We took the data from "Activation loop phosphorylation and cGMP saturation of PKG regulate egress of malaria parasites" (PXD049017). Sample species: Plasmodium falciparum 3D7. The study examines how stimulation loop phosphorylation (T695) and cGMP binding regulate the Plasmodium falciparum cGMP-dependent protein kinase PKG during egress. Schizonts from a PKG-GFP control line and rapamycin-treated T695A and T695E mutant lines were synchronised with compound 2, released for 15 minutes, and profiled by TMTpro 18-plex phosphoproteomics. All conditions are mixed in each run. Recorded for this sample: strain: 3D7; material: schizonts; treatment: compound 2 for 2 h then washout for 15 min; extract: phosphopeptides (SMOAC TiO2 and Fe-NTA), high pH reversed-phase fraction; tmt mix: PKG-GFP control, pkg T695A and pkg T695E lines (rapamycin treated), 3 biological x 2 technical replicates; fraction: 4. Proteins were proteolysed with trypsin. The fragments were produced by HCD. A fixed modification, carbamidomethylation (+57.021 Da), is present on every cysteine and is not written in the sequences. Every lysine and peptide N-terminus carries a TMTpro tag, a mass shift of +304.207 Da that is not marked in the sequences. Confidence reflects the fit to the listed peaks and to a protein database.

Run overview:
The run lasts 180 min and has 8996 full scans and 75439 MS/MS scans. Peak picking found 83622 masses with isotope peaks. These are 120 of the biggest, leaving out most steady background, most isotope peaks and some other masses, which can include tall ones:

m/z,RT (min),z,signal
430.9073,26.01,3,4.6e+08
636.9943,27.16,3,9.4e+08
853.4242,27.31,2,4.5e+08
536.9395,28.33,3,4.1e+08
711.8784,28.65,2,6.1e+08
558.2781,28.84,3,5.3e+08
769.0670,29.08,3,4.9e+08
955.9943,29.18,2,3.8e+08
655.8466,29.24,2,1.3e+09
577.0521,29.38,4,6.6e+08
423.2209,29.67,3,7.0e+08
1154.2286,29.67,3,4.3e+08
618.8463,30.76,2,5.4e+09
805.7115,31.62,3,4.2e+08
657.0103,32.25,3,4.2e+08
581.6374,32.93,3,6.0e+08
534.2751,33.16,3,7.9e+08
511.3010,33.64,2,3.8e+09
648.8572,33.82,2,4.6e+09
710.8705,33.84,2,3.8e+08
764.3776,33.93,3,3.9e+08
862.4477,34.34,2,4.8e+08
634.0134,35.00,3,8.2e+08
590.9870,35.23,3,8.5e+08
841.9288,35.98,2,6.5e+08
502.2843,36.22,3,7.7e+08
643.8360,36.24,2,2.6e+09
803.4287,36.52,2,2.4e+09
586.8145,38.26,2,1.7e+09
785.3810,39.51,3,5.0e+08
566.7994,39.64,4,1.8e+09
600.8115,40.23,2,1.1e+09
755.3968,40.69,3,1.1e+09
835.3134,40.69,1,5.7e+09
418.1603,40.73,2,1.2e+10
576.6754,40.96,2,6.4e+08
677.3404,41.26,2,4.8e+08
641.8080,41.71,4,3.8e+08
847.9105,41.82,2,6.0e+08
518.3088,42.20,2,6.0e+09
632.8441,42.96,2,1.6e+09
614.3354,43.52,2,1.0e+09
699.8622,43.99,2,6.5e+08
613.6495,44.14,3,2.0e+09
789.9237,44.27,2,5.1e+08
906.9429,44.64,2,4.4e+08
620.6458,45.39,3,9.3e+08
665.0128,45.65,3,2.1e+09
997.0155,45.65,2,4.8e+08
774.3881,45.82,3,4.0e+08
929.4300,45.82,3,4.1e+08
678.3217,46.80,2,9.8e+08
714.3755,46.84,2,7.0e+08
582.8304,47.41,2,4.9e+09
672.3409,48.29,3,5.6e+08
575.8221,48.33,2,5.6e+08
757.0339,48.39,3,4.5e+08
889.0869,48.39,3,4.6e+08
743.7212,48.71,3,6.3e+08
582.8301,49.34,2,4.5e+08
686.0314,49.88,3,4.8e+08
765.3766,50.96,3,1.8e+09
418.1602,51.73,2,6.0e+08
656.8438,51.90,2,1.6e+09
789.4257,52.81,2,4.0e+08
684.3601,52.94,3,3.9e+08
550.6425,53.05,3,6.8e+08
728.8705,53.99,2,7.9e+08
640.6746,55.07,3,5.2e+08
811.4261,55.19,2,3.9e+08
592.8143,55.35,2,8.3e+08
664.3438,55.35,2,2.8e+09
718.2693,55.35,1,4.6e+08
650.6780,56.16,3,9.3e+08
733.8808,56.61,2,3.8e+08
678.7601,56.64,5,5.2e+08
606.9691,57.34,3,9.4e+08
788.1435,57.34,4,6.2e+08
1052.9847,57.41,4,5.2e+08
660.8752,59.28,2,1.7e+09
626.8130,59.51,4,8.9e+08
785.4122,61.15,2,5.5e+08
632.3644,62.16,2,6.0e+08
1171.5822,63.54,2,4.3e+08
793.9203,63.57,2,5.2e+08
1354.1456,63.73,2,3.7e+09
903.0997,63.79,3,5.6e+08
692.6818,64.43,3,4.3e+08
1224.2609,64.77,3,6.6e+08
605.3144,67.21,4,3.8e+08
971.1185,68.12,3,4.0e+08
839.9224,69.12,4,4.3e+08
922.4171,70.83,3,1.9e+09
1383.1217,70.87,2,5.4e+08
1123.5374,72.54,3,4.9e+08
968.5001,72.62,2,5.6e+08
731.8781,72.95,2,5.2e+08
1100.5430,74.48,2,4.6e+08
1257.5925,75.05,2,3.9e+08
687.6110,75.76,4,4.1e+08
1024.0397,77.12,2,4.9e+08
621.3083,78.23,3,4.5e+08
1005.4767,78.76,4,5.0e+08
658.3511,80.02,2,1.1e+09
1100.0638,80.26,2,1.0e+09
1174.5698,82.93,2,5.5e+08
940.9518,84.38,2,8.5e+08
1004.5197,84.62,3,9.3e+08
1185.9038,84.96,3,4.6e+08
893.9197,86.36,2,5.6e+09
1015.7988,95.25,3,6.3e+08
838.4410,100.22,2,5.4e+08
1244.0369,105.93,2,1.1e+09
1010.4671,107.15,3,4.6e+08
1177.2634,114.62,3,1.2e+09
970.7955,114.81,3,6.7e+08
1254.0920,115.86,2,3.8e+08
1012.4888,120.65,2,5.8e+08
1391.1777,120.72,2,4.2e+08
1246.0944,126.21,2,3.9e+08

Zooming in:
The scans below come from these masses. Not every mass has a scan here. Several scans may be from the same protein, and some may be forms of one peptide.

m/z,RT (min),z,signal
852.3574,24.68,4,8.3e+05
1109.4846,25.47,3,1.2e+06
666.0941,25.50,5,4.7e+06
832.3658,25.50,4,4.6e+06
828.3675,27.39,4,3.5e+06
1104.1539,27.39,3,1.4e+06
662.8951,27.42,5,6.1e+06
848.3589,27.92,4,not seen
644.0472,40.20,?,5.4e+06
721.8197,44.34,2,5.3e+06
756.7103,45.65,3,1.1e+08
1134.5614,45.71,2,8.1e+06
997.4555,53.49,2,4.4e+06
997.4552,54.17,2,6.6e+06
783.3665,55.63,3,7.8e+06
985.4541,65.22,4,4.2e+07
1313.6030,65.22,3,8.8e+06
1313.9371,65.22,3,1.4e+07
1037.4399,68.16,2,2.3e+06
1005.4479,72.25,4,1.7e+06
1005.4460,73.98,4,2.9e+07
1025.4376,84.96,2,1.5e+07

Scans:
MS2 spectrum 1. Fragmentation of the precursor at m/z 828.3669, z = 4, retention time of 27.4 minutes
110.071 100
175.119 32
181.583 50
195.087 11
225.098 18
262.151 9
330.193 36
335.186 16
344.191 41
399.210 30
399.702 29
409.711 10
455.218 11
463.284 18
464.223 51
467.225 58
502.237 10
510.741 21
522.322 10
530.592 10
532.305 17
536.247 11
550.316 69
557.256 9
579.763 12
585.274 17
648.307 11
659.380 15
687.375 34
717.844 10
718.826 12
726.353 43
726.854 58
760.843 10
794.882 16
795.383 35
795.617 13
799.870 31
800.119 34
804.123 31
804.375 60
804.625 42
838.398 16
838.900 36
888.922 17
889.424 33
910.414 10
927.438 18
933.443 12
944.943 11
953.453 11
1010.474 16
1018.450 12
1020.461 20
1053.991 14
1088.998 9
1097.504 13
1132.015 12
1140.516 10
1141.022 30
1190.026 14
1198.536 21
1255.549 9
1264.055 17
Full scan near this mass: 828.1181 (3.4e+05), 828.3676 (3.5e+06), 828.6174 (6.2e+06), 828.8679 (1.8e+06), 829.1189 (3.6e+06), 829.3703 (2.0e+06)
Likeliest peptide: GTSHMDSSSNQTSHGVIS[Phospho]ADEGRGEHSR
Probability correct: 0.99
Assigned peaks: imm H = 110.071, y1 = 175.119, internal HG = 195.087, internal SH = 225.098, y2 = 262.151, b4-18^2 = 335.186, b4^2 = 344.191, y3 = 399.210, y7^2 = 399.702, b5^2 = 409.711, y8-18^2 = 455.218, b2 = 463.284, y8^2 = 464.223, b6^2 = 467.225, b7^2 = 510.741, a3 = 522.322, b3-18 = 532.305, b3 = 550.316, y10^2 = 557.256, y5 = 585.274, y12-98^2 = 648.307, a4 = 659.380, b4 = 687.375, b11^2 = 718.826, y14-98^2 = 726.353, y14-98^2 M+1 = 726.854, y15-98^2 = 794.882, y16-98^2 = 838.398, y17-98^2 = 888.922, y17-98^2 M+1 = 889.424, y8-17 = 910.414, y8 = 927.438, b6 = 933.443, y22-98^2 = 1140.516

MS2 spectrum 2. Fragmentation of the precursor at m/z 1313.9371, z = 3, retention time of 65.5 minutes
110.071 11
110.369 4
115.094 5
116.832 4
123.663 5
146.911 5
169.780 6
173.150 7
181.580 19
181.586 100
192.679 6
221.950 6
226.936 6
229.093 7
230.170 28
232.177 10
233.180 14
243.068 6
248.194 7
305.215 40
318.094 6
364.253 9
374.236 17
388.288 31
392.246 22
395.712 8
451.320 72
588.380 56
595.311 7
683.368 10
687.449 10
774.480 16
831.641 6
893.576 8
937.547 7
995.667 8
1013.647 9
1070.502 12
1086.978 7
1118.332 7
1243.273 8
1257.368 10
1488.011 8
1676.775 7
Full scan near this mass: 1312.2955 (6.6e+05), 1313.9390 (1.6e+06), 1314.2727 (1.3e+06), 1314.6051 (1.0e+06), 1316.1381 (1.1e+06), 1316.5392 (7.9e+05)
Likeliest peptide: SYQGSQDYDDKES[Phospho]VNSSS[Phospho]QQYSVHK isolated at M+1
Probability correct: 0.10
Also possible: SYQGSQDYDDKESVNSS[Phospho]S[Phospho]QQYSVHK isolated at M+1 [0.10]; SYQGSQDYDDKESVNS[Phospho]SS[Phospho]QQYSVHK isolated at M+1 [0.10]; SYQGSQDY[Phospho]DDKESVNSSS[Phospho]QQYSVHK isolated at M+1 [0.10]; something else [0.60]
Positional isomers that this scan does not fully resolve.
Assigned peaks, assuming the first: imm H = 110.071, cleaved tag = 305.215, a1 = 364.253, b1 = 392.246, y1 = 451.320, y2 = 588.380, b3 = 683.368, y3 = 687.449, y4 = 774.480, y5 = 937.547, b7 = 1070.502

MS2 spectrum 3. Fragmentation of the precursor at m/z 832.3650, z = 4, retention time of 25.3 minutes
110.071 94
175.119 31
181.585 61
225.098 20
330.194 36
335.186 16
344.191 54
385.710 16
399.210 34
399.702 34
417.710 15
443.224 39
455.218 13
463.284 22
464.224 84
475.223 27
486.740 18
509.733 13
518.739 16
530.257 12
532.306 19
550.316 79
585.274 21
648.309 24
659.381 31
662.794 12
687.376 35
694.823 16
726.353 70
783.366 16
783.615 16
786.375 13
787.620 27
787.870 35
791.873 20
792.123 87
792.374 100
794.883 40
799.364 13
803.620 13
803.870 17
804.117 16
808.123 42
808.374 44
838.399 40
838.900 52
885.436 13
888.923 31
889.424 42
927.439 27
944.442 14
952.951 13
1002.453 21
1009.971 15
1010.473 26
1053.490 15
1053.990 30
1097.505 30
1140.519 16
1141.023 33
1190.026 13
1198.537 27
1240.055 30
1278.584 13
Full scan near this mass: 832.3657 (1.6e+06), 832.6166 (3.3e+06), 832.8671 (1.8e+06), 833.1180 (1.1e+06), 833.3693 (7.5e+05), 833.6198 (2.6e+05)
Against scan 1, this peptide measures about 15.99 Da heavier. Recurring here: that scan's b4, b4^2, y1, y3, y5, y7^2, y8 and y8^2. Shifted by that mass, divided by the ion's charge: that scan's b5^2 to 417.710, b6^2 to 475.223, b7^2 to 518.739.
Likeliest peptide: GTSHM[Oxidation]DSSSNQTSHGVIS[Phospho]ADEGRGEHSR
Probability correct: 0.99
Assigned peaks: imm H = 110.071, y1 = 175.119, internal SH = 225.098, b4-18^2 = 335.186, b4^2 = 344.191, y3 = 399.210, y7^2 = 399.702, b5^2 = 417.710, y8-18^2 = 455.218, b2 = 463.284, y8^2 = 464.224, b6^2 = 475.223, b7-18^2 = 509.733, b7^2 = 518.739, b3-18 = 532.306, b3 = 550.316, y5 = 585.274, y12-98^2 = 648.309, a4 = 659.381, b10^2 = 662.794, b4 = 687.376, y14-98^2 = 726.353, y15-98^2 = 794.883, y16-98^2 = 838.399, y16-98^2 M+1 = 838.900, b6-64 = 885.436, y17-98^2 = 888.923, y17-98^2 M+1 = 889.424, y8 = 927.439, y18-98^2 = 952.951, y19-98^2 = 1009.971, y19-98^2 M+1 = 1010.473, y20-98^2 = 1053.490, y20-98^2 M+1 = 1053.990, y22-98^2 = 1140.519, y22-98^2 M+1 = 1141.023

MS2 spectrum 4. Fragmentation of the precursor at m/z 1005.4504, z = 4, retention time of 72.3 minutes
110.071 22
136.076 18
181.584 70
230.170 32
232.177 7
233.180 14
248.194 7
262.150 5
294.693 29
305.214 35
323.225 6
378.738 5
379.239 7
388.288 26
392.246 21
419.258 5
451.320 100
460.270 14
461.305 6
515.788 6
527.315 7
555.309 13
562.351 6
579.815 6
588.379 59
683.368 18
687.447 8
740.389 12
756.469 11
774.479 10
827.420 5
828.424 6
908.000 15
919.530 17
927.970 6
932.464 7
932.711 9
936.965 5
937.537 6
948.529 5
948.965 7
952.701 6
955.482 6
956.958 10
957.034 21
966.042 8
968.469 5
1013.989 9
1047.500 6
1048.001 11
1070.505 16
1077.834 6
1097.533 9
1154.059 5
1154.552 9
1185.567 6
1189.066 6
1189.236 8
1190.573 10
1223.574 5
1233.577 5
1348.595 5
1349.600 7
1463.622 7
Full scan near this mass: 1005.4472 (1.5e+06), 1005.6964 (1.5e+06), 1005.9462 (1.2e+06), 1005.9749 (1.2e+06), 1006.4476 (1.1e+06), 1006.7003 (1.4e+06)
Likeliest peptide: SYQGSQDYDDKES[Phospho]VNSSS[Phospho]QQYS[Phospho]VHK
Probability correct: 0.35
Also possible: SYQGSQDYDDKES[Phospho]VNS[Phospho]SSQQYS[Phospho]VHK [0.25]; SYQGSQDYDDKES[Phospho]VNSS[Phospho]SQQYS[Phospho]VHK [0.25]; something else [0.15]
Positional isomers that this scan does not fully resolve.
Assigned peaks, assuming the first: imm H = 110.071, imm Y = 136.076, y2^2 = 294.693, cleaved tag = 305.214, y4-98^2 = 378.738, b1 = 392.246, y1 = 451.320, y5-98^2 = 460.270, a2 = 527.315, b2 = 555.309, internal KE = 562.351, y2 = 588.379, b3 = 683.368, y3 = 687.447, b4 = 740.389, y4-98 = 756.469, b5 = 827.420, internal KES[Phospho]V = 828.424, y5-98 = 919.530, b6 = 955.482, b13-98^2 = 1047.500, b13-98^2 M+1 = 1048.001, b7 = 1070.505, b15-98^2 = 1154.059, b15-98^2 M+1 = 1154.552, b8 = 1233.577, b9 = 1348.595, b9 M+1 = 1349.600, b10 = 1463.622

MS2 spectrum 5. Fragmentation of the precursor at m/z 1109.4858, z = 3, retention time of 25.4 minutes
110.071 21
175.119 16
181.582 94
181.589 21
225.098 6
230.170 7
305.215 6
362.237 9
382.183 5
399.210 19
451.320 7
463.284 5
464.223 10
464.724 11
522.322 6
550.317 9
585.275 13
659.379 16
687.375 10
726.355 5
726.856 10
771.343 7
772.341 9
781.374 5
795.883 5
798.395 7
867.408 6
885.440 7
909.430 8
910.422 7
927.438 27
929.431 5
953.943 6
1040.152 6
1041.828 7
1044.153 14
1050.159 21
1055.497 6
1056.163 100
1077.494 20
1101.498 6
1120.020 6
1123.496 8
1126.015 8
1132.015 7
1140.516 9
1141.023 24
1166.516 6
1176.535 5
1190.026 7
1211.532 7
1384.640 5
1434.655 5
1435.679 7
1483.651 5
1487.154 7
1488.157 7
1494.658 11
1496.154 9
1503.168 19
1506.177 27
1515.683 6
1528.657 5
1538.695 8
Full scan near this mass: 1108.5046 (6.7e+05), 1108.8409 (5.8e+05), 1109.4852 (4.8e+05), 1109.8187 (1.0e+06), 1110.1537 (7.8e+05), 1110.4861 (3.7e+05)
Likeliest peptide: GTSHM[Oxidation]DSSSNQTSHGVIS[Phospho]ADEGRGEHSR
Probability correct: 0.45
Also possible: GTSHM[Oxidation]DSSS[Phospho]NQTSHGVISADEGRGEHSR [0.15]; GTSHM[Oxidation]DSSSNQTS[Phospho]HGVISADEGRGEHSR [0.10]; GTSHM[Oxidation]DSSSNQT[Phospho]SHGVISADEGRGEHSR [0.05]; something else [0.25]
Positional isomers that this scan does not fully resolve.
Assigned peaks, assuming the first: imm H = 110.071, y1 = 175.119, cleaved tag = 305.215, b1 = 362.237, y3-17 = 382.183, y3 = 399.210, b2 = 463.284, y8^2 = 464.223, y8^2 M+1 = 464.724, a3 = 522.322, b3 = 550.317, y5 = 585.275, a4 = 659.379, b4 = 687.375, y14-98^2 = 726.355, y7-17 = 781.374, y7 = 798.395, b6-64 = 885.440, y8-18 = 909.430, y8 = 927.438, b8 = 1123.496, y22-98^2 = 1140.516

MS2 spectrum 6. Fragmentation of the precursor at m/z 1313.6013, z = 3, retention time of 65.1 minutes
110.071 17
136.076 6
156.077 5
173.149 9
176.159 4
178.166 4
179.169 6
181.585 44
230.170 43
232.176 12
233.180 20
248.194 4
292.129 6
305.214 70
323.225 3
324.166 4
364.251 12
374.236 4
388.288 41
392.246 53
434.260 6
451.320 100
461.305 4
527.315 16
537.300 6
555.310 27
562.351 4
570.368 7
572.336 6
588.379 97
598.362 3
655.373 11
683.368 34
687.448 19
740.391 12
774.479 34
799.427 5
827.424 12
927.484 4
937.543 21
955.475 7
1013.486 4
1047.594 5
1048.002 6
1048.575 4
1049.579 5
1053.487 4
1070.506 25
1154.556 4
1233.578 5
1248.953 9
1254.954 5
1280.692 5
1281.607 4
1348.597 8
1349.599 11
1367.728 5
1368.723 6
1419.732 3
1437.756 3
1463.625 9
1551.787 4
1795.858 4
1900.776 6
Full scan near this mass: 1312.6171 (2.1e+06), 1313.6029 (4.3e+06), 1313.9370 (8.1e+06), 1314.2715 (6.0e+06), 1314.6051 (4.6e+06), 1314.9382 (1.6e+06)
Likeliest peptide: SYQGSQDYDDKES[Phospho]VNS[Phospho]SSQQYSVHK
Probability correct: 0.85
Also possible: SYQGSQDYDDKES[Phospho]VNSS[Phospho]SQQYSVHK [0.05]; SYQGSQDYDDKESVNS[Phospho]S[Phospho]SQQYSVHK [0.05]
Positional isomers that this scan does not fully resolve.
Assigned peaks, assuming the first: imm H = 110.071, imm Y = 136.076, internal YQ = 292.129, cleaved tag = 305.214, internal SVH = 324.166, a1 = 364.251, b1 = 392.246, y1 = 451.320, a2 = 527.315, b2-18 = 537.300, b2 = 555.310, internal KE = 562.351, y2-18 = 570.368, y2 = 588.379, a3 = 655.373, b3 = 683.368, y3 = 687.448, b4 = 740.391, y4 = 774.479, a5 = 799.427, b5 = 827.424, a6 = 927.484, y5 = 937.543, b6 = 955.475, y6-18 = 1047.594, y6-17 = 1048.575, b7-17 = 1053.487, b7 = 1070.506, b8 = 1233.578, y8 = 1280.692, b9 = 1348.597, b9 M+1 = 1349.599, y9 = 1367.728, y9 M+1 = 1368.723, b10 = 1463.625

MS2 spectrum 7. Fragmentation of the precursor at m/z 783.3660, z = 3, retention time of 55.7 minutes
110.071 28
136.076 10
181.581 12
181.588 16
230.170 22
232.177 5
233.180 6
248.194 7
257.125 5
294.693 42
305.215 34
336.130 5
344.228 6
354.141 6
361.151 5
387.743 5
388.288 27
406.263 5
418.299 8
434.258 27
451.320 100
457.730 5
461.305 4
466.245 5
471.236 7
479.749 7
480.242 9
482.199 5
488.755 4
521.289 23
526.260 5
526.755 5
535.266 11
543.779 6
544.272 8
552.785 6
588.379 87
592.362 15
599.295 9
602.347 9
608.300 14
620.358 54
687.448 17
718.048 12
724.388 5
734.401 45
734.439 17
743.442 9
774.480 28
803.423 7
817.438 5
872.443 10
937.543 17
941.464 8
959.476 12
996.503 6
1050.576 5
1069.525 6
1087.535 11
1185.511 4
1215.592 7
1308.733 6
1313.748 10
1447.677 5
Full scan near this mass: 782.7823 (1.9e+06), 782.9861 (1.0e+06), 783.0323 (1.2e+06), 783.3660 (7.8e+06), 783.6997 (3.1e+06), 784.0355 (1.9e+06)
Likeliest peptide: ESVNSS[Phospho]S[Phospho]QQYSVHK
Probability correct: 0.50
Also possible: ESVNS[Phospho]SS[Phospho]QQYSVHK [0.25]; ESVNS[Phospho]S[Phospho]SQQYSVHK [0.25]
Positional isomers that this scan does not fully resolve.
Assigned peaks, assuming the first: imm H = 110.071, imm Y = 136.076, internal QQ = 257.125, y2^2 = 294.693, cleaved tag = 305.215, y3^2 = 344.228, y4^2 = 387.743, a1 = 406.263, b1 = 434.258, y1 = 451.320, b2 = 521.289, y2 = 588.379, a3 = 592.362, b3-18 = 602.347, b3 = 620.358, y3 = 687.448, b4 = 734.401, y4 = 774.480, b5-18 = 803.423, y5 = 937.543, b8-98 = 1185.511

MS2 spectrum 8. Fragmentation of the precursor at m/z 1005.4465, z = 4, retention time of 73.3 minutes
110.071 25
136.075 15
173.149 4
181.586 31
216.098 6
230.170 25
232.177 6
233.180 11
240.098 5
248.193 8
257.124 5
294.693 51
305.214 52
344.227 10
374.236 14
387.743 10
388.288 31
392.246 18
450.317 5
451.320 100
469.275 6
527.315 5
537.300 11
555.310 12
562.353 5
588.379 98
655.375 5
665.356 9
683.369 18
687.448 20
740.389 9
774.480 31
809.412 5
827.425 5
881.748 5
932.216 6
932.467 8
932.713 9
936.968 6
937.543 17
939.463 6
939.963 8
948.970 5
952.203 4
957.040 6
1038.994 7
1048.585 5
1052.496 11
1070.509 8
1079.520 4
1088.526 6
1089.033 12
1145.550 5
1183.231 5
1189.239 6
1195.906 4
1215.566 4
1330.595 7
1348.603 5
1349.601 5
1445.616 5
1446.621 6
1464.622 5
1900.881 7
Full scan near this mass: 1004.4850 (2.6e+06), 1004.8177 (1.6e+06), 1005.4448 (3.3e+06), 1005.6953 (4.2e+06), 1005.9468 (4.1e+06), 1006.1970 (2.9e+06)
Likeliest peptide: SYQGSQDYDDKES[Phospho]VNS[Phospho]S[Phospho]SQQYSVHK
Probability correct: 0.15
Also possible: SYQGSQDYDDKES[Phospho]VNS[Phospho]SS[Phospho]QQYSVHK [0.10]; SYQGSQDYDDKESVNS[Phospho]S[Phospho]S[Phospho]QQYSVHK [0.10]; SYQGSQDYDDKES[Phospho]VNSS[Phospho]S[Phospho]QQYSVHK [0.10]; something else [0.55]
Positional isomers that this scan does not fully resolve.
Assigned peaks, assuming the first: imm H = 110.071, imm Y = 136.075, internal SQ = 216.098, internal QQ = 257.124, y2^2 = 294.693, cleaved tag = 305.214, y3^2 = 344.227, y4^2 = 387.743, b1 = 392.246, y1 = 451.320, y5^2 = 469.275, a2 = 527.315, b2-18 = 537.300, b2 = 555.310, internal KE = 562.353, y2 = 588.379, a3 = 655.375, b3-18 = 665.356, b3 = 683.369, y3 = 687.448, b4 = 740.389, y4 = 774.480, b5-18 = 809.412, b5 = 827.425, y5 = 937.543, b11-18^2 = 939.463, b11-18^2 M+1 = 939.963, y6-17 = 1048.585, b7-18 = 1052.496, b7 = 1070.509, b8-18 = 1215.566, b9-18 = 1330.595, b9 = 1348.603, b9 M+1 = 1349.601, b10-18 = 1445.616, b10-18 M+1 = 1446.621

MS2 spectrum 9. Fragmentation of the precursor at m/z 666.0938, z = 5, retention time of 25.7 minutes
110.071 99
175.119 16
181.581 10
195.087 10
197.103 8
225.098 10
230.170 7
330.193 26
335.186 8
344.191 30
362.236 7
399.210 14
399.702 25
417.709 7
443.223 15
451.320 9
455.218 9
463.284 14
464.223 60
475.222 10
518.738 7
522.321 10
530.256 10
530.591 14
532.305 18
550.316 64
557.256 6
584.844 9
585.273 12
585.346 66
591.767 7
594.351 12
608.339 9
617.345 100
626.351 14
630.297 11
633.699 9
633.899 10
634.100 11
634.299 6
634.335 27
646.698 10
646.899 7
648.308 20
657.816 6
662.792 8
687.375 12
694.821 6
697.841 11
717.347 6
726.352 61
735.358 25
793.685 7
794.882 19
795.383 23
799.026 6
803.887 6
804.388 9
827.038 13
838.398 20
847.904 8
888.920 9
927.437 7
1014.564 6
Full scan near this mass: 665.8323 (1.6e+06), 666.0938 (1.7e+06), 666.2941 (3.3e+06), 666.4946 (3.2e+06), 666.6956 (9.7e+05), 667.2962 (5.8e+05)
The same neutral mass as scan 3, in a different charge state and at about the same time. Shared peaks include that scan's b7^2, b10^2, y1, y3, y5, y7^2, y8 and y8^2.
Likeliest peptide: GTSHM[Oxidation]DSSSNQTSHGVIS[Phospho]ADEGRGEHSR
Probability correct: 0.99
Assigned peaks: imm H = 110.071, y1 = 175.119, internal HG = 195.087, internal SH-28 = 197.103, internal SH = 225.098, b4-18^2 = 335.186, b4^2 = 344.191, b1 = 362.236, y3 = 399.210, y7^2 = 399.702, b5^2 = 417.709, y8-18^2 = 455.218, b2 = 463.284, y8^2 = 464.223, b6^2 = 475.222, b7^2 = 518.738, a3 = 522.321, b3-18 = 532.305, b3 = 550.316, y10^2 = 557.256, y5 = 585.273, y11-98^2 = 591.767, y12-98^2 = 648.308, b10^2 = 662.792, b4 = 687.375, y13-98^2 = 697.841, y14-98^2 = 726.352, y15-98^2 = 794.882, y15-98^2 M+1 = 795.383, y16-98^2 = 838.398, y17-98^2 = 888.920, y8 = 927.437

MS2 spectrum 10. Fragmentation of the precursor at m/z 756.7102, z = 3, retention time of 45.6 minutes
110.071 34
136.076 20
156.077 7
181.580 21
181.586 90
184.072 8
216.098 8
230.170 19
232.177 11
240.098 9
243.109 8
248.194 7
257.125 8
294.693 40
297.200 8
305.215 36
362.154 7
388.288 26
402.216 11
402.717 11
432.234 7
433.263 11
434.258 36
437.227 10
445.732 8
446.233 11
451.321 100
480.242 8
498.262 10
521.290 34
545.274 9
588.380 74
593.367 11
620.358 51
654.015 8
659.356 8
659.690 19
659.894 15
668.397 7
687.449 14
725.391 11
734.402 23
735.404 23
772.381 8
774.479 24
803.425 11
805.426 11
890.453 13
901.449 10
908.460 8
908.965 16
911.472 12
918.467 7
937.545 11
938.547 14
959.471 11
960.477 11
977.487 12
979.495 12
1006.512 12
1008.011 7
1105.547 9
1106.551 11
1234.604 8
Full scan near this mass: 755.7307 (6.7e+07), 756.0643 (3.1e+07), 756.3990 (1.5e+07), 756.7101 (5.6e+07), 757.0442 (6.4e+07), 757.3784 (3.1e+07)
Compared with scan 6, the neutral mass is about 1670.67 Da lighter. The peaks in common include scan 6's y1, y2, y3, y4 and y5.
Likeliest peptide: ESVNS[Phospho]SSQQYSVHK
Probability correct: 0.70
Also possible: ESVNSSS[Phospho]QQYSVHK [0.15]; ESVNSS[Phospho]SQQYSVHK [0.15]
Positional isomers that this scan does not fully resolve.
Assigned peaks, assuming the first: imm H = 110.071, imm Y = 136.076, internal SQ = 216.098, internal QQ = 257.125, y2^2 = 294.693, cleaved tag = 305.215, b1 = 434.258, y1 = 451.321, b2 = 521.290, y2 = 588.380, b3 = 620.358, y3 = 687.449, b4 = 734.402, y4 = 774.479, b5-98 = 803.425, b6-98 = 890.453, y5 = 937.545, b7-98 = 977.487, b8-98 = 1105.547, b8-98 M+1 = 1106.551

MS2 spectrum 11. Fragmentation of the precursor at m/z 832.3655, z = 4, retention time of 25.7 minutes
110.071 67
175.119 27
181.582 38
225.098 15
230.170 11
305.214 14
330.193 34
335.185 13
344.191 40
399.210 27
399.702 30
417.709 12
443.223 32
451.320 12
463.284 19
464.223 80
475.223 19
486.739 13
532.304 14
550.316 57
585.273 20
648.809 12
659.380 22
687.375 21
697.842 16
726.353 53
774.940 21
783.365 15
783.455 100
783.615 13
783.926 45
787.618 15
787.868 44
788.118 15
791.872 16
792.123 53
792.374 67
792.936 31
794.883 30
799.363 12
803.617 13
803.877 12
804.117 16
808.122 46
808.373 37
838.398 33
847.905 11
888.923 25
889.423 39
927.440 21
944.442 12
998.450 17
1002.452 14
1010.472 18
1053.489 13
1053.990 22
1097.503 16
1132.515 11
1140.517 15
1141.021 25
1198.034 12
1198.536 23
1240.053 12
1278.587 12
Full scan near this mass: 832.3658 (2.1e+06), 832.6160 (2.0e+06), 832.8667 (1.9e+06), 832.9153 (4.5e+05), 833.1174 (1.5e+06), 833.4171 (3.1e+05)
Same neutral mass as scan 9, at another charge and at about the same time. Shared peaks include that scan's b5^2, b6^2, y1, y3, y5, y7^2, y8 and y8^2.
Likeliest peptide: GTSHM[Oxidation]DSSSNQTSHGVIS[Phospho]ADEGRGEHSR
Probability correct: 0.98
Assigned peaks: imm H = 110.071, y1 = 175.119, cleaved tag = 305.214, b4-18^2 = 335.185, b4^2 = 344.191, y3 = 399.210, y7^2 = 399.702, b5^2 = 417.709, b2 = 463.284, y8^2 = 464.223, b6^2 = 475.223, b3-18 = 532.304, b3 = 550.316, y5 = 585.273, a4 = 659.380, b4 = 687.375, y13-98^2 = 697.842, y14-98^2 = 726.353, y15-98^2 = 794.883, y16-98^2 = 838.398, y17-98^2 = 888.923, y17-98^2 M+1 = 889.423, y8 = 927.440, y20-98^2 = 1053.489, y20-98^2 M+1 = 1053.990, y22-98^2 = 1140.517, y22-98^2 M+1 = 1141.021, y23-98^2 = 1198.034, y23-98^2 M+1 = 1198.536

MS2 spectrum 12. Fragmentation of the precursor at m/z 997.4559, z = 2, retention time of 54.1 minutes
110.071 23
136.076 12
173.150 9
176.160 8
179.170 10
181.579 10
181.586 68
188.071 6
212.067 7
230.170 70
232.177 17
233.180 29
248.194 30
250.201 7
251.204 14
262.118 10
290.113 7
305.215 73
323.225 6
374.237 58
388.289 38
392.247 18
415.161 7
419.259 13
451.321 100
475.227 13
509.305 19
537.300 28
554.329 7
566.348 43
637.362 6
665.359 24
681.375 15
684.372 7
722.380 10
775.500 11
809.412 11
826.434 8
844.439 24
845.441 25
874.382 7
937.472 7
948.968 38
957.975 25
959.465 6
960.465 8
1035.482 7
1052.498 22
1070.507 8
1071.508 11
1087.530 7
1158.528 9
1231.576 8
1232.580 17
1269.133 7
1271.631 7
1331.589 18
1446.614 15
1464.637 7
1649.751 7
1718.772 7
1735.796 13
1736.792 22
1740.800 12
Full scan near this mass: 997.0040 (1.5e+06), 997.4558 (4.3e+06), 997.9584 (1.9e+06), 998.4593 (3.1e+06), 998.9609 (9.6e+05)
Likeliest peptide: S[Phospho]YQGSQDYDDK
Probability correct: 0.99
Assigned peaks: imm Y = 136.076, cleaved tag = 305.215, y1 = 451.321, b2-98 = 537.300, y2 = 566.348, b3-98 = 665.359, y3 = 681.375, b4-98 = 722.380, b5-98 = 809.412, y4-18 = 826.434, y4 = 844.439, y4 M+1 = 845.441, b6-98 = 937.472, y5 = 959.465, b7-98 = 1052.498, y6-17 = 1070.507, y6 = 1087.530, y8 = 1231.576

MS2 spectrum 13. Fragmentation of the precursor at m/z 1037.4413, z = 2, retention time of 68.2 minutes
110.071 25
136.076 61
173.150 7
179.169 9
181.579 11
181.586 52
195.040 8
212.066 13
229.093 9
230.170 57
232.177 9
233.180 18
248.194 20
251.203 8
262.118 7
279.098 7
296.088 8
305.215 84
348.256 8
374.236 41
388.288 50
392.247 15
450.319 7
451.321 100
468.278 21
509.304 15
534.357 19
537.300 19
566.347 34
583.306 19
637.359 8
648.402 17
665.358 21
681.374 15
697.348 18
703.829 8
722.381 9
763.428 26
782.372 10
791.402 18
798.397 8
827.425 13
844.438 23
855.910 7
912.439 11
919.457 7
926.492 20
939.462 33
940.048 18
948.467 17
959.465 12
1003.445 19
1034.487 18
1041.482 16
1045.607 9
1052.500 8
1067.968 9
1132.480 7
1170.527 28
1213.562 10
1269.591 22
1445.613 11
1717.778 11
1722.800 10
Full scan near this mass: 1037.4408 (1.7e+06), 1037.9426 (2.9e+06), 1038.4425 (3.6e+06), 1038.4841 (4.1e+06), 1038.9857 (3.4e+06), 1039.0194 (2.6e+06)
Against scan 12, this peptide measures about 79.97 Da heavier. Recurring here: that scan's y1, y2, y3, y4 and y5.
Likeliest peptide: S[Phospho]YQGS[Phospho]QDYDDK
Probability correct: 0.99
Assigned peaks: imm Y = 136.076, cleaved tag = 305.215, y1 = 451.321, b2-98 = 537.300, y2 = 566.347, b3-98 = 665.358, y3 = 681.374, b4-98 = 722.381, y4 = 844.438, y5 = 959.465, y8-98 = 1213.562

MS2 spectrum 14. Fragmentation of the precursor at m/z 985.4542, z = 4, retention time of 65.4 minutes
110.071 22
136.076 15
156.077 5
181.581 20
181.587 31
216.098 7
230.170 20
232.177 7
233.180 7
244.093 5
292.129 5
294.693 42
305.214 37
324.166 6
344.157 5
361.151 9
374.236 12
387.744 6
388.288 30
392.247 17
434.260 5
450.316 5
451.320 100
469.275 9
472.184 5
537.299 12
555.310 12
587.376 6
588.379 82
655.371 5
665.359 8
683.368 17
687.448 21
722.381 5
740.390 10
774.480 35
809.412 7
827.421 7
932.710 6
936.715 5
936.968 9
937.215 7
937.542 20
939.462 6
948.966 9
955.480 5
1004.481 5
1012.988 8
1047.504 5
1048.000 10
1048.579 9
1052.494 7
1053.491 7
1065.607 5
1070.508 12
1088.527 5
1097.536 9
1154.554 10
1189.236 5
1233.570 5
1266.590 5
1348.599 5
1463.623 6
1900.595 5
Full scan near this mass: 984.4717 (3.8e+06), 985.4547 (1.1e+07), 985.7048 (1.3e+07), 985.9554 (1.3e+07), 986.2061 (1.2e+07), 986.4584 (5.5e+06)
Likeliest peptide: SYQGSQDYDDKES[Phospho]VNS[Phospho]SSQQYSVHK
Probability correct: 0.30
Also possible: SYQGSQDYDDKES[Phospho]VNSS[Phospho]SQQYSVHK [0.25]; SYQGSQDYDDKES[Phospho]VNSSS[Phospho]QQYSVHK [0.20]; SYQGSQDYDDKESVNS[Phospho]S[Phospho]SQQYSVHK [0.10]; something else [0.15]
Positional isomers that this scan does not fully resolve.
Assigned peaks, assuming the first: imm H = 110.071, imm Y = 136.076, internal SQ = 216.098, internal QD = 244.093, internal YQ = 292.129, y2^2 = 294.693, cleaved tag = 305.214, internal SVH = 324.166, internal SQQ = 344.157, y4^2 = 387.744, b1 = 392.247, y1 = 451.320, y5^2 = 469.275, b2-18 = 537.299, b2 = 555.310, y2 = 588.379, a3 = 655.371, b3-18 = 665.359, b3 = 683.368, y3 = 687.448, b4-18 = 722.381, b4 = 740.390, y4 = 774.480, b5-18 = 809.412, b5 = 827.421, y5 = 937.542, b11-18^2 = 939.462, b6 = 955.480, b12-17^2 = 1004.481, b12^2 = 1012.988, b13-98^2 = 1047.504, b13-98^2 M+1 = 1048.000, y6-17 = 1048.579, b7-18 = 1052.494, b7-18 M+1 = 1053.491, y6 = 1065.607, b7 = 1070.508, b8 = 1233.570, b9 = 1348.599, b10 = 1463.623

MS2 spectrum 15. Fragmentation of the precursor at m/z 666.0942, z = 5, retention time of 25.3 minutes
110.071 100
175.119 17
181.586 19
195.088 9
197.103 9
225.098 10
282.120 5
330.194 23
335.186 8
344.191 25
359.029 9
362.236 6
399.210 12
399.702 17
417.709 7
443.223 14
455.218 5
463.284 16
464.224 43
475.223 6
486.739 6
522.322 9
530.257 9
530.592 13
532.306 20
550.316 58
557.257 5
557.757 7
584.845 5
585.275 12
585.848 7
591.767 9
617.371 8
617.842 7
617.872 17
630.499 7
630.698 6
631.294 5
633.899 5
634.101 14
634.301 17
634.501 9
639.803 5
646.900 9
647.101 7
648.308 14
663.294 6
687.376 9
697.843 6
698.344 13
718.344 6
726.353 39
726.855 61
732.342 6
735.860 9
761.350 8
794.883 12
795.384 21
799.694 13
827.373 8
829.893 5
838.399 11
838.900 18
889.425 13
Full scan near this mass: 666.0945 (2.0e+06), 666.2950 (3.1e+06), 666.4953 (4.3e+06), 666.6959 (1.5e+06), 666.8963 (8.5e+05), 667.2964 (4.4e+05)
Same neutral mass as scan 11, at another charge and at about the same time. Shared peaks include that scan's b4^2, b5^2, b6^2, y1, y3, y5, y7^2 and y8^2.
Likeliest peptide: GTSHM[Oxidation]DSSSNQTSHGVIS[Phospho]ADEGRGEHSR
Probability correct: 0.99
Assigned peaks: imm H = 110.071, y1 = 175.119, internal HG = 195.088, internal SH-28 = 197.103, internal SH = 225.098, internal SHG = 282.120, b4-18^2 = 335.186, b4^2 = 344.191, b1 = 362.236, y3 = 399.210, y7^2 = 399.702, b5^2 = 417.709, y8-18^2 = 455.218, b2 = 463.284, y8^2 = 464.224, b6^2 = 475.223, a3 = 522.322, b3-18 = 532.306, b3 = 550.316, y10^2 = 557.257, y10^2 M+1 = 557.757, y5 = 585.275, y11-98^2 = 591.767, y12-98^2 = 648.308, b4 = 687.376, y13-98^2 = 697.843, y14-98^2 = 726.353, y14-98^2 M+1 = 726.855, y15-98^2 = 794.883, y15-98^2 M+1 = 795.384, y16-98^2 = 838.399, y16-98^2 M+1 = 838.900

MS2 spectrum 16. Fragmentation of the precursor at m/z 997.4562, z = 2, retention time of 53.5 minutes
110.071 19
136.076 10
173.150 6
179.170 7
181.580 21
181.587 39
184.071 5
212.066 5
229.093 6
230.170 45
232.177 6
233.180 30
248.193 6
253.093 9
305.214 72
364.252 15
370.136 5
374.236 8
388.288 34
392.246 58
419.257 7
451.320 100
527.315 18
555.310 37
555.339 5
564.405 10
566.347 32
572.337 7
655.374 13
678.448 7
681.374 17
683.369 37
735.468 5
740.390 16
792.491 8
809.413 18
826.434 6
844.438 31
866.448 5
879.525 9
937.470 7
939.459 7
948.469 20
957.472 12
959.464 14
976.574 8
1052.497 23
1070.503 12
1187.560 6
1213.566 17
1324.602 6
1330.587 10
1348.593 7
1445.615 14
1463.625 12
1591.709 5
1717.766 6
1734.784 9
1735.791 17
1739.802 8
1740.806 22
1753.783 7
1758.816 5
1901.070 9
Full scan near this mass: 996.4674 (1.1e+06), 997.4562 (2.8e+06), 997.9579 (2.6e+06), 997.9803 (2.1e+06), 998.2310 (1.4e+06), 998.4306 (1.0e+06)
The same precursor as scan 12. A modification may sit on another residue here, which would move the fragments between the two sites. The peaks in common include that scan's y1, y2, y3, y4 and y5.
Likeliest peptide: SYQGS[Phospho]QDYDDK
Probability correct: 0.99
Assigned peaks: imm Y = 136.076, cleaved tag = 305.214, a1 = 364.252, b1 = 392.246, y1 = 451.320, a2 = 527.315, b2 = 555.310, y2 = 566.347, a3 = 655.374, y3 = 681.374, b3 = 683.369, b4 = 740.390, b5-98 = 809.413, y4-18 = 826.434, y4 = 844.438, b6-98 = 937.470, p-98^2 = 948.469, y5 = 959.464, b7-98 = 1052.497, y6-17 = 1070.503, y8-98 = 1213.566, b9-98 = 1330.587, b10-98 = 1445.615

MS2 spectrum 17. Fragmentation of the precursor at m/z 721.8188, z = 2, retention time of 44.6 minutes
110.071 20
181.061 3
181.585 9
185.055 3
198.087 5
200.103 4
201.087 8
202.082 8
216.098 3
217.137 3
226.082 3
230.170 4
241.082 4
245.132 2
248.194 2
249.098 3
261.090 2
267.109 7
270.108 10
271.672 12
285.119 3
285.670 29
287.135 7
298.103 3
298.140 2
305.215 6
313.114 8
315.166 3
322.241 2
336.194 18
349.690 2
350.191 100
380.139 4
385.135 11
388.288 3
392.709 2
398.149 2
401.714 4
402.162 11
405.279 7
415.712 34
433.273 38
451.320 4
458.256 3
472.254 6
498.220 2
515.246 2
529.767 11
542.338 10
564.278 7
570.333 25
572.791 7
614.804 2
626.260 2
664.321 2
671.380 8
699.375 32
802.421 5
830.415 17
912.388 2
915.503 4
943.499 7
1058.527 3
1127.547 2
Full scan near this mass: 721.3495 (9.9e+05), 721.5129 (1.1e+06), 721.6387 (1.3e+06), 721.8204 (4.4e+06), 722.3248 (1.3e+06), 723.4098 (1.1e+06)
Likeliest peptide: QHEMLDS[Phospho]QA
Probability correct: 0.99
Assigned peaks: imm H = 110.071, y2-18 = 200.103, y2-17 = 201.087, internal ML-28 = 217.137, internal ML = 245.132, internal HE-18 = 249.098, internal EM = 261.090, internal HE = 267.109, y3-98 = 287.135, cleaved tag = 305.215, internal HEM-18 = 380.139, internal HEM = 398.149, y4-98 = 402.162, a1 = 405.279, b4^2 = 415.712, b1 = 433.273, b5^2 = 472.254, y5-98 = 515.246, b6^2 = 529.767, a2 = 542.338, b7-98^2 = 564.278, b2 = 570.333, a3 = 671.380, b3 = 699.375, a4 = 802.421, b4 = 830.415, y8-98 = 912.388, a5 = 915.503, b5 = 943.499, b6 = 1058.527, b7-98 = 1127.547

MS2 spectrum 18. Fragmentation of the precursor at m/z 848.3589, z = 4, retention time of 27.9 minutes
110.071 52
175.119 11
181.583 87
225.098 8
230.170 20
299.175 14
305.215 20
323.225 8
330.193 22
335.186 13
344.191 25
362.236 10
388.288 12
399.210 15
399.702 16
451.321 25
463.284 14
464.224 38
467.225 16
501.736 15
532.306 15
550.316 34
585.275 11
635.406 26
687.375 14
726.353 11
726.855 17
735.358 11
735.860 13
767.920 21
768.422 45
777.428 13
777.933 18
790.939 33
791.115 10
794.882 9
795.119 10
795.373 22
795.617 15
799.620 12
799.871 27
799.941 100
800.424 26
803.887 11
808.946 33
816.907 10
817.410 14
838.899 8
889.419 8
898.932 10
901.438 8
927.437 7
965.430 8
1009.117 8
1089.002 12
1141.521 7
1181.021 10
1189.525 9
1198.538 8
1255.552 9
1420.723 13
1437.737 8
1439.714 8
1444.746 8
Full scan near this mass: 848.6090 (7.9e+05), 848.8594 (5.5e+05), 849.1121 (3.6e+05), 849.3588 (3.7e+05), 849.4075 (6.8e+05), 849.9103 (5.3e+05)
Likeliest peptide: GTSHMDS[Phospho]S[Phospho]SNQTSHGVISADEGRGEHSR
Probability correct: 0.20
Also possible: GTSHMDS[Phospho]SSNQTS[Phospho]HGVISADEGRGEHSR [0.15]; GTSHMDS[Phospho]SS[Phospho]NQTSHGVISADEGRGEHSR [0.15]; GTSHMDS[Phospho]SSNQTSHGVIS[Phospho]ADEGRGEHSR [0.10]; something else [0.40]
Positional isomers that this scan does not fully resolve.
Assigned peaks, assuming the first: imm H = 110.071, y1 = 175.119, cleaved tag = 305.215, b4-18^2 = 335.186, b4^2 = 344.191, b1 = 362.236, y3 = 399.210, y7^2 = 399.702, b2 = 463.284, y8^2 = 464.224, b6^2 = 467.225, b7-98^2 = 501.736, b3-18 = 532.306, b3 = 550.316, y5 = 585.275, b4 = 687.375, y14-18^2 = 726.353, y14-18^2 M+1 = 726.855, y14^2 = 735.358, y14^2 M+1 = 735.860, y15-18^2 = 794.882, y15-17^2 = 795.373, y15^2 = 803.887, y16-17^2 = 838.899, y17-17^2 = 889.419, y8 = 927.437

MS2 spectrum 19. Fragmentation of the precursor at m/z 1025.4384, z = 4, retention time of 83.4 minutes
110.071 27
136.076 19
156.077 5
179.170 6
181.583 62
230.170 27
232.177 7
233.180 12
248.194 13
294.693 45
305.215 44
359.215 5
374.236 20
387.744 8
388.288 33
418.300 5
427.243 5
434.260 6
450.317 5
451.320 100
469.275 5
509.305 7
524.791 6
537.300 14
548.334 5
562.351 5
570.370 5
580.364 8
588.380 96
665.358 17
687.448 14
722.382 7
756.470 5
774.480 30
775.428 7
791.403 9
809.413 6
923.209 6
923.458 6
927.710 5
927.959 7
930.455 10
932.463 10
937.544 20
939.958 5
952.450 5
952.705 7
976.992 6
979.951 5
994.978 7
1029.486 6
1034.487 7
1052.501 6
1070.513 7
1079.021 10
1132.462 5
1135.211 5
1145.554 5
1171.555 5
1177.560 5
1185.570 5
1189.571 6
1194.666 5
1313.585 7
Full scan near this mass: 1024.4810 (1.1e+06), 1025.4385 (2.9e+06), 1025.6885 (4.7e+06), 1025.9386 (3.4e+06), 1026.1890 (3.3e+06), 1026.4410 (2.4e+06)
Likeliest peptide: S[Phospho]YQGSQDYDDKES[Phospho]VNS[Phospho]S[Phospho]SQQYSVHK
Probability correct: 0.30
Also possible: S[Phospho]YQGSQDY[Phospho]DDKES[Phospho]VNS[Phospho]SSQQYSVHK [0.20]; S[Phospho]YQGSQDY[Phospho]DDKESVNS[Phospho]S[Phospho]SQQYSVHK [0.20]; S[Phospho]YQGSQDY[Phospho]DDKES[Phospho]VNSS[Phospho]SQQYSVHK [0.15]
Positional isomers that this scan does not fully resolve.
Assigned peaks, assuming the first: imm H = 110.071, imm Y = 136.076, y2^2 = 294.693, cleaved tag = 305.215, y4^2 = 387.744, y1 = 451.320, y5^2 = 469.275, y6-17^2 = 524.791, b2-98 = 537.300, internal DK = 548.334, internal KE = 562.351, y2-18 = 570.370, y2 = 588.380, b3-98 = 665.358, y3 = 687.448, b4-98 = 722.382, y4-18 = 756.470, y4 = 774.480, b5-98 = 809.413, y5 = 937.544, b7-98 = 1052.501, b7-18 = 1132.462

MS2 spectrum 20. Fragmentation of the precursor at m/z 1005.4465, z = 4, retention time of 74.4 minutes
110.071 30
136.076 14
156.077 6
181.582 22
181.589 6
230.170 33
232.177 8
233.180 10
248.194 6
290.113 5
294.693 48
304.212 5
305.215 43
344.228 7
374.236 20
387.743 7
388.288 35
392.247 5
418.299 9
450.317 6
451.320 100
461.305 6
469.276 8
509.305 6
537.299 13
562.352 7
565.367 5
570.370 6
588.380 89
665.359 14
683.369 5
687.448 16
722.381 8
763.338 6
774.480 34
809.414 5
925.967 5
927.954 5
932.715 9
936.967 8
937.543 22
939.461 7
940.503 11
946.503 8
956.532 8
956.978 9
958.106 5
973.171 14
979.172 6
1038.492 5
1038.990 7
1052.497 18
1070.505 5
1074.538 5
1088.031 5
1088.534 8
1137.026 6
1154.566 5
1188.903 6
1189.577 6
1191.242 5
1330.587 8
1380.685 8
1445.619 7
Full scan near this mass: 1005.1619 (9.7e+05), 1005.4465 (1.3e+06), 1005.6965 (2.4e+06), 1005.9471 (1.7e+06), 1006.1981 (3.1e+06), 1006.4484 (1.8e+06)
Likeliest peptide: S[Phospho]YQGSQDYDDKES[Phospho]VNS[Phospho]SSQQYSVHK
Probability correct: 0.20
Also possible: S[Phospho]YQGSQDYDDKES[Phospho]VNSS[Phospho]SQQYSVHK [0.20]; S[Phospho]YQGSQDYDDKES[Phospho]VNSSS[Phospho]QQYSVHK [0.20]; S[Phospho]YQGSQDYDDKESVNS[Phospho]S[Phospho]SQQYSVHK [0.10]; something else [0.30]
Positional isomers that this scan does not fully resolve.
Assigned peaks, assuming the first: imm H = 110.071, imm Y = 136.076, y2^2 = 294.693, cleaved tag = 305.215, y3^2 = 344.228, y4^2 = 387.743, y1 = 451.320, y5^2 = 469.276, b2-98 = 537.299, internal KE = 562.352, y2-18 = 570.370, y2 = 588.380, b3-98 = 665.359, y3 = 687.448, b4-98 = 722.381, b3 = 763.338, y4 = 774.480, b5-98 = 809.414, y5 = 937.543, b11-98^2 = 939.461, b7-98 = 1052.497, b14-98^2 = 1137.026, b9-98 = 1330.587, b10-98 = 1445.619

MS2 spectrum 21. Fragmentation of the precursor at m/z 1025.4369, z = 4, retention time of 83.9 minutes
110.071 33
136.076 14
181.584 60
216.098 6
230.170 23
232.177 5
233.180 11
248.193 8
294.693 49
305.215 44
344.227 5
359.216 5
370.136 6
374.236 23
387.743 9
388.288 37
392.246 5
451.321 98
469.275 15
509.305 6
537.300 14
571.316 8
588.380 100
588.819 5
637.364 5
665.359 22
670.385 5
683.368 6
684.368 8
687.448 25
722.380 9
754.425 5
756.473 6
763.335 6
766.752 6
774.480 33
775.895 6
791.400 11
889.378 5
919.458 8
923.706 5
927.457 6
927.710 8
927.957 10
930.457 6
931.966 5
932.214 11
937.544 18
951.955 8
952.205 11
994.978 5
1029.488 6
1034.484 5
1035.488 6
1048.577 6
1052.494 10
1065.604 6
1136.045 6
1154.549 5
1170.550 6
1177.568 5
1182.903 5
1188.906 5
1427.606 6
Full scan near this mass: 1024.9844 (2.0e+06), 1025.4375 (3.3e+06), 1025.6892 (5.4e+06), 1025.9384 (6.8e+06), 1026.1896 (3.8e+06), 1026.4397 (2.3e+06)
Against scan 6, the neutral mass is about 159.94 Da heavier. The peaks in common include scan 6's y1, y2, y3, y4 and y5.
Likeliest peptide: S[Phospho]YQGS[Phospho]QDY[Phospho]DDKESVNS[Phospho]SSQQYSVHK
Probability correct: 0.95
Assigned peaks: imm H = 110.071, imm Y = 136.076, internal SQ = 216.098, y2^2 = 294.693, cleaved tag = 305.215, y3^2 = 344.227, y4^2 = 387.743, y1 = 451.321, y5^2 = 469.275, b2-98 = 537.300, y2 = 588.380, y7-17^2 = 588.819, b3-98 = 665.359, y9^2 = 684.368, y3 = 687.448, b4-98 = 722.380, y4-18 = 756.473, b3 = 763.335, y4 = 774.480, y11-98^2 = 775.895, b5-98 = 889.378, y5 = 937.544, y6-17 = 1048.577, y6 = 1065.604

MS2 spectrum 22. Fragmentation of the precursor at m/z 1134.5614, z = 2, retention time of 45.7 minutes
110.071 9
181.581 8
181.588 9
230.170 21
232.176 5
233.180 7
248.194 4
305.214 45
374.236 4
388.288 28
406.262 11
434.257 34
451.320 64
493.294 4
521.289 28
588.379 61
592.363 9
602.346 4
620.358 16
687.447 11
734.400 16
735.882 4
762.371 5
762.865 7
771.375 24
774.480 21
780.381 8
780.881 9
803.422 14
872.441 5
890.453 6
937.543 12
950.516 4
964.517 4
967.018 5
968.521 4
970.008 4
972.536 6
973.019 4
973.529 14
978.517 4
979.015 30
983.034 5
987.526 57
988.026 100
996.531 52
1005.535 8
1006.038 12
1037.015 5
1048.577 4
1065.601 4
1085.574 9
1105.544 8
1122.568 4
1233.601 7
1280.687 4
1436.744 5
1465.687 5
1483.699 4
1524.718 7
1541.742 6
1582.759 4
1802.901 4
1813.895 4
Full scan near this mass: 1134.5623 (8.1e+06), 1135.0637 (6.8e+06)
Against scan 6, the neutral mass is about 1670.67 Da lighter. Recurring here: that scan's y1, y2, y3, y4, y5 and y8.
Likeliest peptide: ESVNSS[Phospho]SQQYSVHK
Probability correct: 0.60
Also possible: ESVNS[Phospho]SSQQYSVHK [0.30]; ESVNSSS[Phospho]QQYSVHK [0.05]
Positional isomers that this scan does not fully resolve.
Assigned peaks, assuming the first: imm H = 110.071, cleaved tag = 305.214, a1 = 406.262, b1 = 434.257, y1 = 451.320, a2 = 493.294, b2 = 521.289, y2 = 588.379, a3 = 592.363, b3-18 = 602.346, b3 = 620.358, y3 = 687.447, b4 = 734.400, y4 = 774.480, b5-18 = 803.422, b6-98 = 890.453, y5 = 937.543, y6-17 = 1048.577, y6 = 1065.601, p-98^2 = 1085.574, b8-98 = 1105.544, b9-98 = 1233.601, y8 = 1280.687, y10-98 = 1436.744, b11-98 = 1483.699, b12-98 = 1582.759

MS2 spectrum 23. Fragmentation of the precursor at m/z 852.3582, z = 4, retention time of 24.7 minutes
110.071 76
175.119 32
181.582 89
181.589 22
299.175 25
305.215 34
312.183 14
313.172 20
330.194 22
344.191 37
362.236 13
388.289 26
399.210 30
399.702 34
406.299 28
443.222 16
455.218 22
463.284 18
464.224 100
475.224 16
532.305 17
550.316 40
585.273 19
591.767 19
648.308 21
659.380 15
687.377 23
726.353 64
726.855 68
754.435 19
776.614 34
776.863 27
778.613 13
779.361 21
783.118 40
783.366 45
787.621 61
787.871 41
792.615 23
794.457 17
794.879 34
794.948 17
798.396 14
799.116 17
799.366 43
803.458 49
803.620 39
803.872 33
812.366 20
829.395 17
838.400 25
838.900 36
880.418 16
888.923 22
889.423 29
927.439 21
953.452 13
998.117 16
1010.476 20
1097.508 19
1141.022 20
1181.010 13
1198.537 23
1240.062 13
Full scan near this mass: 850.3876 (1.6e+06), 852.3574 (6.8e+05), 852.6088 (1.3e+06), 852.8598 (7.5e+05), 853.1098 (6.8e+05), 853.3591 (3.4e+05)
Likeliest peptide: GTSHM[Oxidation]DS[Phospho]SSNQTSHGVIS[Phospho]ADEGRGEHSR
Probability correct: 0.35
Also possible: GTSHM[Oxidation]DSS[Phospho]SNQTSHGVIS[Phospho]ADEGRGEHSR [0.30]; GTSHM[Oxidation]DSSS[Phospho]NQTSHGVIS[Phospho]ADEGRGEHSR [0.30]
Positional isomers that this scan does not fully resolve.
Assigned peaks, assuming the first: imm H = 110.071, y1 = 175.119, cleaved tag = 305.215, b4^2 = 344.191, b1 = 362.236, y3 = 399.210, y7^2 = 399.702, y8-18^2 = 455.218, b2 = 463.284, y8^2 = 464.224, b6^2 = 475.224, b3-18 = 532.305, b3 = 550.316, y5 = 585.273, y11-98^2 = 591.767, y12-98^2 = 648.308, a4 = 659.380, b4 = 687.377, y14-98^2 = 726.353, y14-98^2 M+1 = 726.855, y15-98^2 = 794.879, y7 = 798.396, y16-98^2 = 838.400, y16-98^2 M+1 = 838.900, y17-98^2 = 888.923, y17-98^2 M+1 = 889.423, y8 = 927.439

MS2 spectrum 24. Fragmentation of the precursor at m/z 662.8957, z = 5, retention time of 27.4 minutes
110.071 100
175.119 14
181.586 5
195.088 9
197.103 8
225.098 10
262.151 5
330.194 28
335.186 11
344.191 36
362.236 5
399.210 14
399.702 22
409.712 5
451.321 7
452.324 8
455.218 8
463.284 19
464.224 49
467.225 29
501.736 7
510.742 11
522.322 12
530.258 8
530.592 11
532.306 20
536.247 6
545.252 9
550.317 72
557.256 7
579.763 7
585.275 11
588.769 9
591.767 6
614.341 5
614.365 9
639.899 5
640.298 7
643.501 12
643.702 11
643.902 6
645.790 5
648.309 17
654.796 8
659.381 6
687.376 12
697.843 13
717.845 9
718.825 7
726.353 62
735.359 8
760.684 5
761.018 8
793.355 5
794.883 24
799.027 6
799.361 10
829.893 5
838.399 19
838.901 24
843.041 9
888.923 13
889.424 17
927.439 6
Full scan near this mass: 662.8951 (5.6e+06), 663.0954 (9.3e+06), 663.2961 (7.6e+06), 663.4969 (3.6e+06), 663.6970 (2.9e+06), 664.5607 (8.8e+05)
Same neutral mass as scan 1, in a different charge state and at about the same time. Recurring here: that scan's y1, y2, y3, y5, y7^2, y8, y8^2 and y10^2.
Likeliest peptide: GTSHMDSSSNQTSHGVIS[Phospho]ADEGRGEHSR
Probability correct: 0.99
Assigned peaks: imm H = 110.071, y1 = 175.119, internal HG = 195.088, internal SH-28 = 197.103, internal SH = 225.098, y2 = 262.151, b4-18^2 = 335.186, b4^2 = 344.191, b1 = 362.236, y3 = 399.210, y7^2 = 399.702, b5^2 = 409.712, y8-18^2 = 455.218, b2 = 463.284, y8^2 = 464.224, b6^2 = 467.225, b7-18^2 = 501.736, b7^2 = 510.742, a3 = 522.322, b3-18 = 532.306, b8-18^2 = 545.252, b3 = 550.317, y10^2 = 557.256, y5 = 585.275, b9-18^2 = 588.769, y11-98^2 = 591.767, b10-18^2 = 645.790, y12-98^2 = 648.309, b10^2 = 654.796, a4 = 659.381, b4 = 687.376, y13-98^2 = 697.843, b11^2 = 718.825, y14-98^2 = 726.353, y15-98^2 = 794.883, y16-98^2 = 838.399, y16-98^2 M+1 = 838.901, y17-98^2 = 888.923, y17-98^2 M+1 = 889.424, y8 = 927.439

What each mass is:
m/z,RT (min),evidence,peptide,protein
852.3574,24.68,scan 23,GTSHM[Oxidation]DS[Phospho]SSNQTSHGVIS[Phospho]ADEGRGEHSR (site uncertain),"Glideosome-associated protein 40, putative (Q8I3V1)"
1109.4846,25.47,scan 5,GTSHM[Oxidation]DSSSNQTSHGVIS[Phospho]ADEGRGEHSR (only a guess),"Glideosome-associated protein 40, putative (Q8I3V1), if the peptide is right"
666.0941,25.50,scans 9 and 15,GTSHM[Oxidation]DSSSNQTSHGVIS[Phospho]ADEGRGEHSR,"Glideosome-associated protein 40, putative (Q8I3V1)"
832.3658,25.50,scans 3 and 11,GTSHM[Oxidation]DSSSNQTSHGVIS[Phospho]ADEGRGEHSR,"Glideosome-associated protein 40, putative (Q8I3V1)"
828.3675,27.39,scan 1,GTSHMDSSSNQTSHGVIS[Phospho]ADEGRGEHSR,"Glideosome-associated protein 40, putative (Q8I3V1)"
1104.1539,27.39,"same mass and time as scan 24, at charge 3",GTSHMDSSSNQTSHGVIS[Phospho]ADEGRGEHSR,"Glideosome-associated protein 40, putative (Q8I3V1)"
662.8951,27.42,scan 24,GTSHMDSSSNQTSHGVIS[Phospho]ADEGRGEHSR,"Glideosome-associated protein 40, putative (Q8I3V1)"
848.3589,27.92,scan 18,GTSHMDS[Phospho]S[Phospho]SNQTSHGVISADEGRGEHSR (only a guess),"Glideosome-associated protein 40, putative (Q8I3V1), if the peptide is right"
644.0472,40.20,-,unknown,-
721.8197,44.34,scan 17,QHEMLDS[Phospho]QA,"Glideosome-associated protein 40, putative (Q8I3V1)"
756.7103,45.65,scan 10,ESVNS[Phospho]SSQQYSVHK (site uncertain),"Glideosome-associated protein 40, putative (Q8I3V1)"
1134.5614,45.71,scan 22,ESVNSS[Phospho]SQQYSVHK (site uncertain),"Glideosome-associated protein 40, putative (Q8I3V1)"
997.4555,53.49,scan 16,SYQGS[Phospho]QDYDDK,"Glideosome-associated protein 40, putative (Q8I3V1)"
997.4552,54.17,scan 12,S[Phospho]YQGSQDYDDK,"Glideosome-associated protein 40, putative (Q8I3V1)"
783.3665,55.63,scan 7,ESVNSS[Phospho]S[Phospho]QQYSVHK (site uncertain),"Glideosome-associated protein 40, putative (Q8I3V1)"
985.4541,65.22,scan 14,SYQGSQDYDDKES[Phospho]VNS[Phospho]SSQQYSVHK (site uncertain),"Glideosome-associated protein 40, putative (Q8I3V1)"
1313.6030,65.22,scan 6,SYQGSQDYDDKES[Phospho]VNS[Phospho]SSQQYSVHK (site uncertain),"Glideosome-associated protein 40, putative (Q8I3V1)"
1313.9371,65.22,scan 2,SYQGSQDYDDKES[Phospho]VNSSS[Phospho]QQYSVHK isolated at M+1 (only a guess),"Glideosome-associated protein 40, putative (Q8I3V1), if the peptide is right"
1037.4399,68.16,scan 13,S[Phospho]YQGS[Phospho]QDYDDK,"Glideosome-associated protein 40, putative (Q8I3V1)"
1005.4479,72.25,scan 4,SYQGSQDYDDKES[Phospho]VNSSS[Phospho]QQYS[Phospho]VHK (site uncertain),"Glideosome-associated protein 40, putative (Q8I3V1)"
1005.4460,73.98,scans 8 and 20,S[Phospho]YQGSQDYDDKES[Phospho]VNS[Phospho]SSQQYSVHK (only a guess),"Glideosome-associated protein 40, putative (Q8I3V1), if the peptide is right"
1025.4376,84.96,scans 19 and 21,S[Phospho]YQGS[Phospho]QDY[Phospho]DDKESVNS[Phospho]SSQQYSVHK,"Glideosome-associated protein 40, putative (Q8I3V1)"

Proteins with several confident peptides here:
- Scans 1, 3, 4, 6, 7, 9, 10, 11, 12, 13, 14, 15, 16, 17, 19, 21, 22, 23 and 24: 5 peptides of Glideosome-associated protein 40, putative (PF3D7_0515700, Q8I3V1). These scans cover residues 378-430 and 448-456 of its 456 residues. Scans 2, 5, 8, 18 and 20 may belong here too.